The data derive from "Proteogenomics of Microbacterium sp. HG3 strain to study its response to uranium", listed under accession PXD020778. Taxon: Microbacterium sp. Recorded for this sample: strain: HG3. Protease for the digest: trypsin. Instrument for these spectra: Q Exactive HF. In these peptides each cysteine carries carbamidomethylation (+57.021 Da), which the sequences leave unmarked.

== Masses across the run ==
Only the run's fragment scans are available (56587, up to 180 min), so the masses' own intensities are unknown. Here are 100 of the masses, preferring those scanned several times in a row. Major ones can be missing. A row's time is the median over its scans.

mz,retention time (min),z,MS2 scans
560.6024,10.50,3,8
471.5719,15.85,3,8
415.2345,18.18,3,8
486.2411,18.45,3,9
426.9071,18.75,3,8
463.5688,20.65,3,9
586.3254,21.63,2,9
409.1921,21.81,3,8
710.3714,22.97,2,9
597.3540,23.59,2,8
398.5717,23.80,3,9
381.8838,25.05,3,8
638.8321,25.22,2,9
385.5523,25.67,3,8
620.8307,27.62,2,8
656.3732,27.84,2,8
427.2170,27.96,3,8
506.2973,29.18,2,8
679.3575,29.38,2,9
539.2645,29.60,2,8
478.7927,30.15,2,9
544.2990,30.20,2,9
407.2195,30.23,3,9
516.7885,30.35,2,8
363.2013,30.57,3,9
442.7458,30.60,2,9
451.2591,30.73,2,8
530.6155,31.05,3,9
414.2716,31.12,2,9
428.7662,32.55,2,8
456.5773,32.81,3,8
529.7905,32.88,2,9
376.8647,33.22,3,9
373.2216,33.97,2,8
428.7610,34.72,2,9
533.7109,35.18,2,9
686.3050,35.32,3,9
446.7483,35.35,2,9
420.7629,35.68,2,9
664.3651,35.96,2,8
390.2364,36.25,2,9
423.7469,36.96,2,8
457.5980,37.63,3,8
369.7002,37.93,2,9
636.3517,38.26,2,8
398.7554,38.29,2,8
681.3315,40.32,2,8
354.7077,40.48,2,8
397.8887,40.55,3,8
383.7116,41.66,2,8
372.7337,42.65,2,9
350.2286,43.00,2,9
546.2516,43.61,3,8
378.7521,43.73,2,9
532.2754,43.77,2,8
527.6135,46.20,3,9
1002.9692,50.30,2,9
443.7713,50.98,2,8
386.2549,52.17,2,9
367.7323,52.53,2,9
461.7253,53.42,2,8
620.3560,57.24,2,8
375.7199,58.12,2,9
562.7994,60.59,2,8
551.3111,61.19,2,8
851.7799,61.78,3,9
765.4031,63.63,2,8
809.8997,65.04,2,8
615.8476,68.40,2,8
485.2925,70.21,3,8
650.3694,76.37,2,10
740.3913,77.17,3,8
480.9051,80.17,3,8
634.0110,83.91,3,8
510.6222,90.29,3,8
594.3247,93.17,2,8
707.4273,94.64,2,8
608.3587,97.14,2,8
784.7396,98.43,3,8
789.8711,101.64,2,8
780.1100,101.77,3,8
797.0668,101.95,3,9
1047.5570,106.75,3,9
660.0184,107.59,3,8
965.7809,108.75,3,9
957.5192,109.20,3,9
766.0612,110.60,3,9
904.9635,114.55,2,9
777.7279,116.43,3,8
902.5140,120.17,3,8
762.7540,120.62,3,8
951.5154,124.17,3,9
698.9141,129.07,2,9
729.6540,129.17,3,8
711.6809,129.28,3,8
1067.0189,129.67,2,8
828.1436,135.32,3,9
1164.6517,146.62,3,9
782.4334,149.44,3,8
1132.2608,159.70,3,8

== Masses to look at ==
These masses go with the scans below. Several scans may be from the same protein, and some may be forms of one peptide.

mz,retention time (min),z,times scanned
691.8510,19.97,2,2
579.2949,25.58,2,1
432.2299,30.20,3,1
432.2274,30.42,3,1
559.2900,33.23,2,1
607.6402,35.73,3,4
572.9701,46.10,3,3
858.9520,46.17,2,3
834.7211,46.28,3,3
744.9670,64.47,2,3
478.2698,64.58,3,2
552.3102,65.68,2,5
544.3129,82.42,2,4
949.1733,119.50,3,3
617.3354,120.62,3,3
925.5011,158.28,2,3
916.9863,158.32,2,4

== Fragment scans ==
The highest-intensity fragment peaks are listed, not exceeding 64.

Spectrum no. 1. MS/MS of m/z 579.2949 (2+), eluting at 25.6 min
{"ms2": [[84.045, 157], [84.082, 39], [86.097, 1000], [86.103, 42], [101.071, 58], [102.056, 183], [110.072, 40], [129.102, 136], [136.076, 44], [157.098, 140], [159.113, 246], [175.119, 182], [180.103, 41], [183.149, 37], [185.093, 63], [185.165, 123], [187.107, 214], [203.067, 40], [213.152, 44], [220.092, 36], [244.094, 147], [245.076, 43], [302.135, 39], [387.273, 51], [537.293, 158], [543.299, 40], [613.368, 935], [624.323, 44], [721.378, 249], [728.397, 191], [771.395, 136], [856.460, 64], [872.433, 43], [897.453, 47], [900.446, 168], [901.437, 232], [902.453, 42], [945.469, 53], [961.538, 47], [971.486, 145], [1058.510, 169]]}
Annotated peaks: y1 (175.12) | y3 (387.27) | y5 (613.37) | y6 (728.40) | y7 (856.46) | y8 (971.49) | y9 (1058.51) | b2 (187.11) | b3 (302.14) | a2 (159.11) | internal SD (203.07) | internal DQ (244.09) | Imm-E-H2O (84.05) | Imm-L/I (86.10) | Imm-Q (101.07) | Imm-E (102.06)
Candidate sequences:
#1 VSDQDPEVLR | 99%
Probable co-eluting peptide: VRTEGIDELPSPHAGR/3 at m/z 578.64, with y5 (537.29) | y6 (624.32) | y7 (721.38) | b8 (900.45)

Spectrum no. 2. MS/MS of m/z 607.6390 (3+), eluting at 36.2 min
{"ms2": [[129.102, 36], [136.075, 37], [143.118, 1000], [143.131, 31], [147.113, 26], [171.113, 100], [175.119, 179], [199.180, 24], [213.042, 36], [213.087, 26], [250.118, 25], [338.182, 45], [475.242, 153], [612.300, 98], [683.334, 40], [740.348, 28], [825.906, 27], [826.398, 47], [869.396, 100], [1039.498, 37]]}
Annotated peaks: y1 (175.12) | y2 (338.18) | y3 (475.24) | y4 (612.30) | y5 (683.33) | y13 2+ (825.91) | b2 (171.11) | b9 (1039.50) | a2 (143.12) | internal PD (213.09) | Imm-Y (136.08)
Candidate sequences:
#1 GIPDERLEEVAHHYR | 99%
Protein: Coproporphyrin III ferrochelatase (cpfC, A0AAJ6AQV1, Microbacterium maritypicum)

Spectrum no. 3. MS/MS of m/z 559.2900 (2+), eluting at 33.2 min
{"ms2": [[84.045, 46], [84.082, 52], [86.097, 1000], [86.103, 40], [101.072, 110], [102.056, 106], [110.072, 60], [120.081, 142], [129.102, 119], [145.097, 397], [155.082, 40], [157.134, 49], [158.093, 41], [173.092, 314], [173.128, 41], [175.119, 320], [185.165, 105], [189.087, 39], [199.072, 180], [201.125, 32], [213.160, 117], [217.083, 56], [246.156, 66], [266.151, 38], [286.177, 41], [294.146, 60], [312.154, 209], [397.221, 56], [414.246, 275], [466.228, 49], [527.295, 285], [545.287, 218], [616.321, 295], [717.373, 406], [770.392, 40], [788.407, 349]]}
Annotated peaks: y1 (175.12) | y2 (246.16) | y4 (414.25) | y5 (545.29) | y6 (616.32) | y7 (717.37) | y8 (788.41) | b2 (217.08) | y1-NH3 (158.09) | y4-NH3 (397.22) | y8-H2O (770.39) | b2-H2O (199.07) | b3-H2O (312.15) | a1 (102.06) | a2 (189.09) | internal AT-CO (145.10) | internal AT-H2O (155.08) | internal AT (173.09) | internal SL-CO (173.13) | internal SL (201.13) | internal LAT (286.18) | Imm-E-H2O (84.05) | Imm-L/I (86.10)
Candidate sequences:
#1 ESLATAMPAAR | 99%

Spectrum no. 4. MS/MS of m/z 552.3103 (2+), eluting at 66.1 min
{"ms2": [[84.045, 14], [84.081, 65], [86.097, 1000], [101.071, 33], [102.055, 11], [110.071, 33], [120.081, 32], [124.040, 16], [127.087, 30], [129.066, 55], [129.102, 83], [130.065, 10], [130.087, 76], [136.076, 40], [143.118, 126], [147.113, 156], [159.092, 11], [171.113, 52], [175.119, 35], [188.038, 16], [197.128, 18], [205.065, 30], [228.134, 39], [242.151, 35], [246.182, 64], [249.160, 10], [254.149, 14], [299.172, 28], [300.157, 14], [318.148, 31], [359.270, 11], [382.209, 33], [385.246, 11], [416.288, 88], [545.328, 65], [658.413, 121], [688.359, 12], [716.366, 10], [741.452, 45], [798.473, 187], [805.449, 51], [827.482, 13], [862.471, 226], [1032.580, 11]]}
Annotated peaks: y1 (147.11) | y2 (246.18) | y3 (359.27) | y4 (416.29) | y5 (545.33) | y6 (658.41) | y7 (805.45) | y8 (862.47) | y10 (1032.58) | b2 (129.07) | b3 (242.15) | b4 (299.17) | y1-H2O (129.10) | y1-NH3 (130.09) | y7-CH4SO (741.45) | y8-CH4SO (798.47) | b5-CH4SO (382.21) | a2 (101.07) | internal GL-CO (143.12) | internal GL (171.11) | internal GM(ox) (205.07) | internal GLG (228.13) | internal LEG (300.16) | internal LGM(ox) (318.15) | Imm-E-H2O (84.05) | Imm-K-NH3 (84.08) | Imm-L/I (86.10) | Imm-E (102.06)
Candidate sequences:
#1 AGLGM(ox)LEGLVK | 99%
Protein: Uracil phosphoribosyltransferase (upp, A0ACD4B8R1, Microbacterium maritypicum)

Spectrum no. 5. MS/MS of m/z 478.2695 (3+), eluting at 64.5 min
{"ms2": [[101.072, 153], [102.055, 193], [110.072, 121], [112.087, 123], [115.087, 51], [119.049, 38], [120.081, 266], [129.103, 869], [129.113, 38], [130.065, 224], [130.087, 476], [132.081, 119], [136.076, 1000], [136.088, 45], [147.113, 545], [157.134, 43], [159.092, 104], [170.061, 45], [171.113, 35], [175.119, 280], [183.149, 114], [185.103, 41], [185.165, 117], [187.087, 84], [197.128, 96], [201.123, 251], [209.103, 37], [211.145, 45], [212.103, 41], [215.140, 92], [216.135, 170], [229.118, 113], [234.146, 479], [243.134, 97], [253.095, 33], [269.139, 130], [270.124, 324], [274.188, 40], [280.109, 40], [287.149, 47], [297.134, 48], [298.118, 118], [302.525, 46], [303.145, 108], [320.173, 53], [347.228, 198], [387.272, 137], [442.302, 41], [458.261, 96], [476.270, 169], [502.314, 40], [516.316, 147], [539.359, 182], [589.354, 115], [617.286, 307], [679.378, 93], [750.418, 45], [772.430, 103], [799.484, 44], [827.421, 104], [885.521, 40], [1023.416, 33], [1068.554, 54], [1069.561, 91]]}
Annotated peaks: y1 (147.11) | y2 (234.15) | y3 (347.23) | y4 (476.27) | y5 (589.35) | y7 (799.48) | y1-H2O (129.10) | y1-NH3 (130.09) | y2-H2O (216.14) | y4-H2O (458.26) | b2-H2O (297.13) | b2-NH3 (298.12) | b4-NH3 (617.29) | b6-NH3 (827.42) | b8-H2O (1068.55) | b8-NH3 (1069.56) | a1 (101.07) | a2 (287.15) | internal PL-CO (183.15) | internal LS (201.12) | internal PL (211.15) | internal IE-CO (215.14) | internal IE (243.13) | internal YR (320.17) | Imm-E (102.06) | Imm-R-NH3 (112.09) | Imm-R (129.11) | Imm-Y (136.08) | Imm-W (159.09)
Candidate sequences:
#1 QWYRPLIELSK | 99%

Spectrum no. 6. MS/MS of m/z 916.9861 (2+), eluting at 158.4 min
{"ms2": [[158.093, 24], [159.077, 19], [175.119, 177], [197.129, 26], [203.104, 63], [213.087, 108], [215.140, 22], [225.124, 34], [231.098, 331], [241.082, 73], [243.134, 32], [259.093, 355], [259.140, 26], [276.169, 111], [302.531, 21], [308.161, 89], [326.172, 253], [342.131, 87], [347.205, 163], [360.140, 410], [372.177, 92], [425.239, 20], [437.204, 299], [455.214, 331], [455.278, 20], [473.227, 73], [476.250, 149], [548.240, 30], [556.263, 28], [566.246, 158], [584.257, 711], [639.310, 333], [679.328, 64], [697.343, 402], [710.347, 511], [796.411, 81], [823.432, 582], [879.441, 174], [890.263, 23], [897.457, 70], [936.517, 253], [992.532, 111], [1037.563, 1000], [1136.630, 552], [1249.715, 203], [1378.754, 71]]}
Annotated peaks: y1 (175.12) | y2 (276.17) | y3 (347.21) | y4 (476.25) | y5 (639.31) | y6 (710.35) | y7 (823.43) | y8 (936.52) | y9 (1037.56) | y10 (1136.63) | y11 (1249.72) | y12 (1378.75) | b2 (225.12) | b3 (326.17) | b4 (455.21) | b5 (584.26) | b6 (697.34) | b7 (796.41) | b8 (897.46) | y1-NH3 (158.09) | y2-NH3 (259.14) | b3-H2O (308.16) | b4-H2O (437.20) | b5-H2O (566.25) | b6-H2O (679.33) | b8-H2O (879.44) | b9-H2O (992.53) | a2 (197.13) | a5 (556.26) | internal TE-CO (203.10) | internal TE-H2O (213.09) | internal LT (215.14) | internal TE (231.10) | internal EE-H2O (241.08) | internal EL (243.13) | internal EE (259.09) | internal TEE-H2O (342.13) | internal TEE (360.14) | internal EEL (372.18) | internal LTEE (473.23)
Candidate sequences:
#1 (pyro)-QLTEELVTLLAYEATR | 99%
Protein: Uracil phosphoribosyltransferase (upp, A0ACD4B8R1, Microbacterium maritypicum)

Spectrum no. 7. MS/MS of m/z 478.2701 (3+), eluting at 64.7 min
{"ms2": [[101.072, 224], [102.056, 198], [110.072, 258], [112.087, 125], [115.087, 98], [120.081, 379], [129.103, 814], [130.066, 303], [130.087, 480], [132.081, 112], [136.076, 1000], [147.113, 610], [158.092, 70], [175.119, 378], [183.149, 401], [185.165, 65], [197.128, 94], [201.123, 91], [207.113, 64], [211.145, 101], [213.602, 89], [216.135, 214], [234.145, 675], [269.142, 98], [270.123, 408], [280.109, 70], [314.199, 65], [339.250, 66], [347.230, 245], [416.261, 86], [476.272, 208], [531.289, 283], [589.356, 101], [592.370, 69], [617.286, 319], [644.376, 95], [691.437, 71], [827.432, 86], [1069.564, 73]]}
The same precursor as scan 5 and at about the same time. Shared peaks include scan 5's y1, y2, y3, y4 and y5.
Annotated peaks: y1 (147.11) | y2 (234.15) | y3 (347.23) | y4 (476.27) | y5 (589.36) | y1-H2O (129.10) | y1-NH3 (130.09) | y2-H2O (216.14) | b4-NH3 (617.29) | a1 (101.07) | internal PL-CO (183.15) | internal LS (201.12) | internal PL (211.15) | Imm-E (102.06) | Imm-R-NH3 (112.09) | Imm-Y (136.08)
Candidate sequences:
#1 QWYRPLIELSK | 99%

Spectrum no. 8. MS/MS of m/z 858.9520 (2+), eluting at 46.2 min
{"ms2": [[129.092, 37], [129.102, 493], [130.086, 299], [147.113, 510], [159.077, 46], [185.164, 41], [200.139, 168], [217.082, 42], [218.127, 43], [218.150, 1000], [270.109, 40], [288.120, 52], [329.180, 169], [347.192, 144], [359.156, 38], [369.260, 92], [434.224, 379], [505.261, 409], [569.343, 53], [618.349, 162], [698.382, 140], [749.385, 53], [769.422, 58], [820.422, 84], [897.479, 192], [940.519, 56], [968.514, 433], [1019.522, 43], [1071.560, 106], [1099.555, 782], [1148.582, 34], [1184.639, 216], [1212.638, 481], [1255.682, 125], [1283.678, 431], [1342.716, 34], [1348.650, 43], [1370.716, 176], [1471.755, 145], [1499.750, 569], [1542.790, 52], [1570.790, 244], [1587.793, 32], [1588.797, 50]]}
Annotated peaks: y1 (147.11) | y2 (218.15) | y3 (347.19) | y4 (434.22) | y5 (505.26) | y6 (618.35) | y7 (749.39) | y8 (820.42) | y10 (1019.52) | y13 (1348.65) | b3 (369.26) | b5 (569.34) | b6 (698.38) | b7 (769.42) | b8 (897.48) | b9 (968.51) | b10 (1099.56) | b11 (1212.64) | b12 (1283.68) | b13 (1370.72) | b14 (1499.75) | b15 (1570.79) | y1-H2O (129.10) | y1-NH3 (130.09) | y2-H2O (200.14) | y3-H2O (329.18) | a2 (185.16) | a9 (940.52) | a10 (1071.56) | a11 (1184.64) | a12 (1255.68) | a13 (1342.72) | a14 (1471.76) | a15 (1542.79) | internal AS (159.08) | internal SE (217.08) | internal ASE-H2O (270.11) | internal ASE (288.12) | internal ASEA (359.16)
Candidate sequences:
#1 VLRAEEAQAMIASEAK | 99%

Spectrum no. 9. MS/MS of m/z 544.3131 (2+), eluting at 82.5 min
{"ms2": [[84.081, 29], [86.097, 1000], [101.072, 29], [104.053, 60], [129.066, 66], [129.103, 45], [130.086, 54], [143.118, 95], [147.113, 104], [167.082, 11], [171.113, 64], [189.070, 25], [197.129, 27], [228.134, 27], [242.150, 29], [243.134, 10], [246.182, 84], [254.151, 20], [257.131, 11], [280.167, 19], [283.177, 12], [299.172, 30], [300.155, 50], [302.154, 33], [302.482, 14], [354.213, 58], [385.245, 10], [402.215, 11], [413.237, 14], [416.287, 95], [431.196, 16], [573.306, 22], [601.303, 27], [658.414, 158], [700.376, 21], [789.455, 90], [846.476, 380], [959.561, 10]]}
Relative to scan 4, the neutral mass is about 15.99 Da lighter. Recurring here: scan 4's b2, b3, b4, y1, y2, y4 and y6. Shifted by that mass: scan 4's y7 to 789.46, y8 to 846.48.
Annotated peaks: y1 (147.11) | y2 (246.18) | y4 (416.29) | y6 (658.41) | y7 (789.46) | y8 (846.48) | y9 (959.56) | b2 (129.07) | b3 (242.15) | b4 (299.17) | y1-H2O (129.10) | y1-NH3 (130.09) | a2 (101.07) | internal GL-CO (143.12) | internal GL (171.11) | internal GM (189.07) | internal GLG (228.13) | internal LE (243.13) | internal LEG (300.16) | internal LGM (302.15) | internal LEGL (413.24) | internal GMLE (431.20) | Imm-K-NH3 (84.08) | Imm-L/I (86.10) | Imm-M (104.05)
Candidate sequences:
#1 AGLGMLEGLVK | 99%
Protein: Uracil phosphoribosyltransferase (upp, A0ACD4B8R1, Microbacterium maritypicum)

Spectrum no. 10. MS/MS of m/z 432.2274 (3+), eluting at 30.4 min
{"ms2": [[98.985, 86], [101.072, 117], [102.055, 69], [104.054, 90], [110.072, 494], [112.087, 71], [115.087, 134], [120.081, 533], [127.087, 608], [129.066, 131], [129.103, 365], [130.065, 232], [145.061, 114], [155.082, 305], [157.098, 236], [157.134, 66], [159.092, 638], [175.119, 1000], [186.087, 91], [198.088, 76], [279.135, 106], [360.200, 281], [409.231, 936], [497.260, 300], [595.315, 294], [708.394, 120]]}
Annotated peaks: y1 (175.12) | y3 (409.23) | y4 (595.32) | y5 (708.39) | b2 (157.10) | a2 (129.10) | internal GS (145.06) | Imm-Q (101.07) | Imm-H (110.07) | Imm-R-NH3 (112.09) | Imm-W (159.09)
Candidate sequences:
#1 VGSGSAQLWPHR | 90%

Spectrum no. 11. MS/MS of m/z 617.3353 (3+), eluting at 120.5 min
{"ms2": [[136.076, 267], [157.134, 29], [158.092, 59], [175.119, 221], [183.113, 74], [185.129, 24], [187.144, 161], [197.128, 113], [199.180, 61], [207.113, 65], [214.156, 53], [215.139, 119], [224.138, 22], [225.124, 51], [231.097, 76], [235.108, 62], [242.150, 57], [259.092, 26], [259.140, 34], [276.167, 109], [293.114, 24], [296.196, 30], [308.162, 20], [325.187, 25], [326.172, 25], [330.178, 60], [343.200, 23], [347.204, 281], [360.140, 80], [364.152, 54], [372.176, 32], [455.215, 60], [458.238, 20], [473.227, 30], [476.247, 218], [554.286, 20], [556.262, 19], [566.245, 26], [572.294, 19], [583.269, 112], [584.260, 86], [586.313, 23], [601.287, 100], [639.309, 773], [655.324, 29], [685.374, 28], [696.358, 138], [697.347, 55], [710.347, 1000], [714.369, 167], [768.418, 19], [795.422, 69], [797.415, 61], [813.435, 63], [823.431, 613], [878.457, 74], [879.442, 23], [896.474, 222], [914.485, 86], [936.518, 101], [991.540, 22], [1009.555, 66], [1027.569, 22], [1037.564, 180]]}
Compared with scan 6, the neutral mass is about 17.03 Da heavier. The peaks in common include scan 6's y2, y3, y4, y5, y6, y7, y8 and y9. Shifted by that mass: that scan's b2 to 242.15, b3 to 343.20, b5 to 601.29, b6 to 714.37, b7 to 813.44.
Annotated peaks: y1 (175.12) | y2 (276.17) | y3 (347.20) | y4 (476.25) | y5 (639.31) | y6 (710.35) | y7 (823.43) | y8 (936.52) | y9 (1037.56) | b2 (242.15) | b3 (343.20) | b5 (601.29) | b6 (714.37) | b7 (813.44) | b8 (914.49) | b9 (1027.57) | y1-NH3 (158.09) | y2-NH3 (259.14) | y3-NH3 (330.18) | y4-H2O (458.24) | b2-H2O (224.14) | b2-NH3 (225.12) | b3-H2O (325.19) | b3-NH3 (326.17) | b4-NH3 (455.22) | b5-H2O (583.27) | b5-NH3 (584.26) | b6-H2O (696.36) | b6-NH3 (697.35) | b7-H2O (795.42) | b8-H2O (896.47) | b9-H2O (1009.56) | a2 (214.16) | internal LA-CO (157.13) | internal LA (185.13) | internal LT-CO (187.14) | internal LT-H2O (197.13) | internal AY-CO (207.11) | internal LT (215.14) | internal TE (231.10) | internal AY (235.11) | internal EE (259.09) | internal YE (293.11) | internal TEE (360.14) | internal AYE (364.15) | internal EEL (372.18) | internal LTEE (473.23) | Imm-Y (136.08)
Candidate sequences:
#1 QLTEELVTLLAYEATR | 99%
Protein: Uracil phosphoribosyltransferase (upp, A0ACD4B8R1, Microbacterium maritypicum)

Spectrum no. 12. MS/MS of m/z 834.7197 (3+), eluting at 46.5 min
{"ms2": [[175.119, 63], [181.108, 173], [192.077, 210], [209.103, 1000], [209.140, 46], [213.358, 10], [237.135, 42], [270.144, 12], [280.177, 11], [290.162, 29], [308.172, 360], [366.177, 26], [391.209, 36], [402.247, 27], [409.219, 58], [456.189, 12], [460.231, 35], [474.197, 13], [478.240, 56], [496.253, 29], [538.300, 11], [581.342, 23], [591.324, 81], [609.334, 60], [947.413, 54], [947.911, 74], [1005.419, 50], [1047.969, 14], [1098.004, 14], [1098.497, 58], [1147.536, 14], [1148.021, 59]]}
Annotated peaks: y1 (175.12) | y3 (402.25) | y8 (1005.42) | y16 2+ (947.41) | y19 2+ (1098.00) | y20 2+ (1147.54) | b2 (209.10) | b3 (308.17) | b4 (409.22) | b5 (496.25) | b6 (609.33) | b3-H2O (290.16) | b4-H2O (391.21) | b5-H2O (478.24) | b6-H2O (591.32) | a2 (181.11) | a3 (280.18) | a6 (581.34) | internal HV-CO (209.14) | internal HV (237.14) | internal PGGFD (474.20) | y16 2+ M+1 (947.91)
Candidate sequences:
#1 AHVTSLPGGFDVCRPGCCENIR | 90%
Protein: Coproporphyrin III ferrochelatase (cpfC, A0AAJ6AQV1, Microbacterium maritypicum)

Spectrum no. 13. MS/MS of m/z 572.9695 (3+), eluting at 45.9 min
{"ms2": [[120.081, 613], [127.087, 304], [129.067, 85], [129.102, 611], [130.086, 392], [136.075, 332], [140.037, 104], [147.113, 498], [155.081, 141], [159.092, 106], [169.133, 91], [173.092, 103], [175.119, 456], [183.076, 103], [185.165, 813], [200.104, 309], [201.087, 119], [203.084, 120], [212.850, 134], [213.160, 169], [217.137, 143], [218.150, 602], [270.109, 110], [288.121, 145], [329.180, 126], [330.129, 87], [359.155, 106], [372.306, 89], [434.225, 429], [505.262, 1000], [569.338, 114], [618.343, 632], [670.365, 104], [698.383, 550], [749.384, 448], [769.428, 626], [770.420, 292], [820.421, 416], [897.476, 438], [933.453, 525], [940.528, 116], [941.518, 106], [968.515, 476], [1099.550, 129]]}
Same neutral mass as scan 8, in a different charge state and at about the same time. The peaks in common include that scan's b10, y1, y2, y4, y5, y6, y7 and y8.
Annotated peaks: y1 (147.11) | y2 (218.15) | y4 (434.23) | y5 (505.26) | y6 (618.34) | y7 (749.38) | y8 (820.42) | b2 (213.16) | b5 (569.34) | b6 (698.38) | b7 (769.43) | b8 (897.48) | b9 (968.52) | b10 (1099.55) | y1-H2O (129.10) | y1-NH3 (130.09) | y3-H2O (329.18) | a2 (185.17) | internal AE-CO (173.09) | internal AE-H2O (183.08) | internal AQ (200.10) | internal AE (201.09) | internal AM (203.08) | internal ASE-H2O (270.11) | internal ASE (288.12) | internal AEE (330.13) | internal ASEA (359.16)
Candidate sequences:
#1 VLRAEEAQAMIASEAK | 99%

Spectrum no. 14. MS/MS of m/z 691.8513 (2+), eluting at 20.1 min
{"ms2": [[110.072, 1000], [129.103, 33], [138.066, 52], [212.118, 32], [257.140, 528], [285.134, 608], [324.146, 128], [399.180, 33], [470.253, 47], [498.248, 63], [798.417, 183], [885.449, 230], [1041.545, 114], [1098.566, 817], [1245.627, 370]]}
Annotated peaks: y7 (798.42) | y8 (885.45) | y10 (1041.55) | y11 (1098.57) | y12 (1245.63) | b2 (285.13) | b4 (399.18) | b5 (498.25) | b3-H2O (324.15) | a2 (257.14) | a5 (470.25) | Imm-H (110.07)
Candidate sequences:
#1 HFGGVSPINGQNR | 99%
Protein: Coproporphyrin III ferrochelatase (cpfC, A0AAJ6AQV1, Microbacterium maritypicum)

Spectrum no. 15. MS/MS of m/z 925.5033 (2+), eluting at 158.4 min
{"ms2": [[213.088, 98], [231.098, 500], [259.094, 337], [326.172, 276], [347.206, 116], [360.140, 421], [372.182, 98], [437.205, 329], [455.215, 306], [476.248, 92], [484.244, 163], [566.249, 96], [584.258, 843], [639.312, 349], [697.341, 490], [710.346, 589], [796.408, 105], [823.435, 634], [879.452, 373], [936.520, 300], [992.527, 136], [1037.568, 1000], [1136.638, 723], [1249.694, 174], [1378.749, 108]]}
The same neutral mass as scan 11, in a different charge state, but 38 min later. Shared peaks include that scan's y3, y4, y5, y6, y7, y8 and y9.
Annotated peaks: y3 (347.21) | y4 (476.25) | y5 (639.31) | y6 (710.35) | y7 (823.44) | y8 (936.52) | y9 (1037.57) | y10 (1136.64) | b3-NH3 (326.17) | b4-NH3 (455.22) | b5-NH3 (584.26) | b6-NH3 (697.34) | b7-NH3 (796.41) | internal TE-H2O (213.09) | internal TE (231.10) | internal EE (259.09) | internal TEE (360.14)
Candidate sequences:
#1 QLTEELVTLLAYEATR | 99%
Protein: Uracil phosphoribosyltransferase (upp, A0ACD4B8R1, Microbacterium maritypicum)

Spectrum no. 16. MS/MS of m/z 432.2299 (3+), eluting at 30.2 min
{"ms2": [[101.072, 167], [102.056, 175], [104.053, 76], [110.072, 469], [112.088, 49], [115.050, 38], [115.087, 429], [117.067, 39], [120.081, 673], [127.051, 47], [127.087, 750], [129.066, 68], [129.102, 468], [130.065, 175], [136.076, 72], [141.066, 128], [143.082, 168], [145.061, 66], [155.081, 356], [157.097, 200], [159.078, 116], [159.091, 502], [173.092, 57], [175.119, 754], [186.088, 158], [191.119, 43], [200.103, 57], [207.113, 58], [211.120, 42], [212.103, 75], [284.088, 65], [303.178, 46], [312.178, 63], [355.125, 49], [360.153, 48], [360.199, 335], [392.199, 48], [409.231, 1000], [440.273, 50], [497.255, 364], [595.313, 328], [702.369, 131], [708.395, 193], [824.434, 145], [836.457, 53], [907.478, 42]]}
The same precursor as scan 10 and at about the same time. The peaks in common include scan 10's b2, y1, y3, y4 and y5.
Annotated peaks: y1 (175.12) | y2 (312.18) | y3 (409.23) | y4 (595.31) | y5 (708.40) | y6 (836.46) | b2 (157.10) | a2 (129.10) | internal GS-CO (117.07) | internal GS-H2O (127.05) | internal SA-H2O (141.07) | internal GS (145.06) | internal SA (159.08) | internal AQ (200.10) | Imm-Q (101.07) | Imm-H (110.07) | Imm-R-NH3 (112.09) | Imm-W (159.09)
Candidate sequences:
#1 VGSGSAQLWPHR | 90%

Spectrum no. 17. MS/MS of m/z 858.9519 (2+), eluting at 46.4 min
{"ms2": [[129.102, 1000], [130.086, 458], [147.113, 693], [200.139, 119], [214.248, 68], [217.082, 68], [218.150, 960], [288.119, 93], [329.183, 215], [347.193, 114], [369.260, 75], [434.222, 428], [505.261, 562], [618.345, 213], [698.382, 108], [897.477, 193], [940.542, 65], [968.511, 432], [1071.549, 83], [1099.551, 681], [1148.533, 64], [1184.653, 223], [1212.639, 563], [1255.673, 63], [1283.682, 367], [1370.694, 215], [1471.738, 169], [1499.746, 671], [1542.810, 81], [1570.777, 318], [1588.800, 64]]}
The same precursor as scan 8 and at about the same time. Recurring here: that scan's b14, b15, y1, y2, y3, y4, y5 and y6.
Annotated peaks: y1 (147.11) | y2 (218.15) | y3 (347.19) | y4 (434.22) | y5 (505.26) | y6 (618.35) | b3 (369.26) | b6 (698.38) | b8 (897.48) | b9 (968.51) | b10 (1099.55) | b11 (1212.64) | b12 (1283.68) | b13 (1370.69) | b14 (1499.75) | b15 (1570.78) | y1-H2O (129.10) | y1-NH3 (130.09) | y2-H2O (200.14) | y3-H2O (329.18) | a12 (1255.67) | internal SE (217.08) | internal ASE (288.12)
Candidate sequences:
#1 VLRAEEAQAMIASEAK | 99%

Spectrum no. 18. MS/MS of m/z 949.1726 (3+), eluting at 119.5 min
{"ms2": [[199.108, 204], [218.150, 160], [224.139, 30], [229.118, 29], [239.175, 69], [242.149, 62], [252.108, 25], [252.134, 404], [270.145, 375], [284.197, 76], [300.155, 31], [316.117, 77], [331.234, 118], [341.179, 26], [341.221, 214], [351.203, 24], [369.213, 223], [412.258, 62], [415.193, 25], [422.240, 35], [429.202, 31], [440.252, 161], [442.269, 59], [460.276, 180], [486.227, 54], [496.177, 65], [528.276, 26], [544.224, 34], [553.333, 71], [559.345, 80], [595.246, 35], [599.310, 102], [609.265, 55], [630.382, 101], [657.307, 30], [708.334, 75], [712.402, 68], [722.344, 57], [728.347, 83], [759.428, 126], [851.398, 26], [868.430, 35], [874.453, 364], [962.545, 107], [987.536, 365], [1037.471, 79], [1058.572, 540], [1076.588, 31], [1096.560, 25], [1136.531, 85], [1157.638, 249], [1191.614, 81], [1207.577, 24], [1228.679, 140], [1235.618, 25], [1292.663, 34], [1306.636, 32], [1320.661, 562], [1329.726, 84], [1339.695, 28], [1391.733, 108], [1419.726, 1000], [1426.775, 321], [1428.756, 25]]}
Annotated peaks: y2 (218.15) | y3 (331.23) | y4 (460.28) | y5 (559.35) | y6 (630.38) | y7 (759.43) | y8 (874.45) | y9 (987.54) | y10 (1058.57) | y11 (1157.64) | y12 (1228.68) | y13 (1329.73) | y14 (1426.78) | b3 (284.20) | b6 (712.40) | b8 (962.55) | b9 (1076.59) | b10 (1191.61) | b11 (1320.66) | b12 (1419.73) | y4-H2O (442.27) | a11 (1292.66) | a12 (1391.73) | internal PT (199.11) | internal EV (229.12) | internal AVA (242.15) | internal HN (252.11) | internal PTA-H2O (252.13) | internal PTA (270.15) | internal AID (300.16) | internal VPTA (369.21) | internal PTAVA (440.25) | internal HNDE (496.18) | internal PTAVAI (553.33)
Candidate sequences:
#1 IAVWEILHNDEVPTAVAIDEAVELAK | 99%
Protein: Transcription antitermination protein NusB (nusB, A0AAJ6ARH0, Microbacterium maritypicum)

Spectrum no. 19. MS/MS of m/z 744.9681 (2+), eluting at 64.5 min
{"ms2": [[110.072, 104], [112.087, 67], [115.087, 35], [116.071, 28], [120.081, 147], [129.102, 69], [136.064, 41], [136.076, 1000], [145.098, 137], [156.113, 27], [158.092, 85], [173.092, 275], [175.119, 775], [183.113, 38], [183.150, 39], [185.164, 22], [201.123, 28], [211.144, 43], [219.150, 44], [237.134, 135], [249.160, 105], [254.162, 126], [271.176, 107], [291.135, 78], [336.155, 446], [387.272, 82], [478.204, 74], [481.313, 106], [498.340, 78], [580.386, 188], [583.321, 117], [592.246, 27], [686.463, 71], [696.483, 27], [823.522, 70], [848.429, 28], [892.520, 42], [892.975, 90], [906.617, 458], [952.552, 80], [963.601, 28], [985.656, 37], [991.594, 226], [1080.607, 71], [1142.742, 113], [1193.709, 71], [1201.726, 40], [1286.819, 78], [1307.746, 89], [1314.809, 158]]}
Annotated peaks: y1 (175.12) | y4 (498.34) | y6 (696.48) | y8 (906.62) | y10 2+ (580.39) | b2 (201.12) | b5 (583.32) | b8 (892.52) | b9 (991.59) | b11 (1201.73) | b12 (1314.81) | y1-NH3 (158.09) | y2-NH3 (271.18) | y4-NH3 (481.31) | y10-NH3 (1142.74) | b2-H2O (183.11) | a9 (963.60) | a12 (1286.82) | internal PI-CO (183.15) | internal PI (211.14) | internal PR (254.16) | Imm-R-NH3 (112.09)
Candidate sequences:
#1 ISEPRPIVVPILR | 99%
Protein: Uracil phosphoribosyltransferase (upp, A0ACD4B8R1, Microbacterium maritypicum)

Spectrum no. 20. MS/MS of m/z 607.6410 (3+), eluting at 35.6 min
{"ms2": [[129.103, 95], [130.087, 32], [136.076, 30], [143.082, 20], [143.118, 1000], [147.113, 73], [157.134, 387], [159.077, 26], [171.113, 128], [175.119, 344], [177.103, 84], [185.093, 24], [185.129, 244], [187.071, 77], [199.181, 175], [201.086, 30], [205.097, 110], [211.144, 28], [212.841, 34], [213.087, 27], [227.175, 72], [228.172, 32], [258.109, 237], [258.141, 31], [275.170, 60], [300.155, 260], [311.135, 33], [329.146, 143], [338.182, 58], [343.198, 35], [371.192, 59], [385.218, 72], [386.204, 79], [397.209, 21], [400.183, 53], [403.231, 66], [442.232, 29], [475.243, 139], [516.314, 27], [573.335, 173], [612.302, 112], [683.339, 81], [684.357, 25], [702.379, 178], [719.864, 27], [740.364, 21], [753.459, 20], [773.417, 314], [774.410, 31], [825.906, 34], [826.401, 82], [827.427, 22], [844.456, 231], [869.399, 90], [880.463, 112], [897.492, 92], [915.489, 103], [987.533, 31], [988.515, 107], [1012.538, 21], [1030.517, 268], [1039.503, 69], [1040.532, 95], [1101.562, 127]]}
Same precursor as scan 2. Shared peaks include scan 2's b2, b9, y1, y2, y3, y4, y5 and y13 2+.
Annotated peaks: y1 (175.12) | y2 (338.18) | y3 (475.24) | y4 (612.30) | y5 (683.34) | y11 2+ (719.86) | y13 2+ (825.91) | b2 (171.11) | b9 (1039.50) | a2 (143.12) | internal EVA (300.16) | internal PDERLE (740.36) | Imm-Y (136.08)
Candidate sequences:
#1 GIPDERLEEVAHHYR | 99%
Protein: Coproporphyrin III ferrochelatase (cpfC, A0AAJ6AQV1, Microbacterium maritypicum)

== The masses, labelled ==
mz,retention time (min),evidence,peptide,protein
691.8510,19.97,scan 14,HFGGVSPINGQNR,cpfC
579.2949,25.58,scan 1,VSDQDPEVLR,-
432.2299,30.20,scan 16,VGSGSAQLWPHR,-
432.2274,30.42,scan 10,VGSGSAQLWPHR,-
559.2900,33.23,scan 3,ESLATAMPAAR,-
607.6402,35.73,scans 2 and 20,GIPDERLEEVAHHYR,cpfC
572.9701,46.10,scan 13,VLRAEEAQAMIASEAK,-
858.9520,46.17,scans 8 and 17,VLRAEEAQAMIASEAK,-
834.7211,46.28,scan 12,AHVTSLPGGFDVCRPGCCENIR,cpfC
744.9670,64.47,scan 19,ISEPRPIVVPILR,upp
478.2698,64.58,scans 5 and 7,QWYRPLIELSK,-
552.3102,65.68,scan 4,AGLGM(ox)LEGLVK,upp
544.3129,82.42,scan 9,AGLGMLEGLVK,upp
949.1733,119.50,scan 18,IAVWEILHNDEVPTAVAIDEAVELAK,nusB
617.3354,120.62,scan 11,QLTEELVTLLAYEATR,upp
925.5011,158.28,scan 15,QLTEELVTLLAYEATR,upp
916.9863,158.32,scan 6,(pyro)-QLTEELVTLLAYEATR,upp

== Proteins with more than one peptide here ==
- Scans 2, 12, 14 and 20: 3 peptides of Coproporphyrin III ferrochelatase (cpfC, A0AAJ6AQV1, Microbacterium maritypicum). These scans cover residues 58-85 and 361-382 of its 394 residues.
- Scans 4, 6, 9, 11, 15 and 19: 3 peptides of Uracil phosphoribosyltransferase (upp, A0ACD4B8R1, Microbacterium maritypicum). These scans cover residues 30-45 and 66-89 of its 210 residues.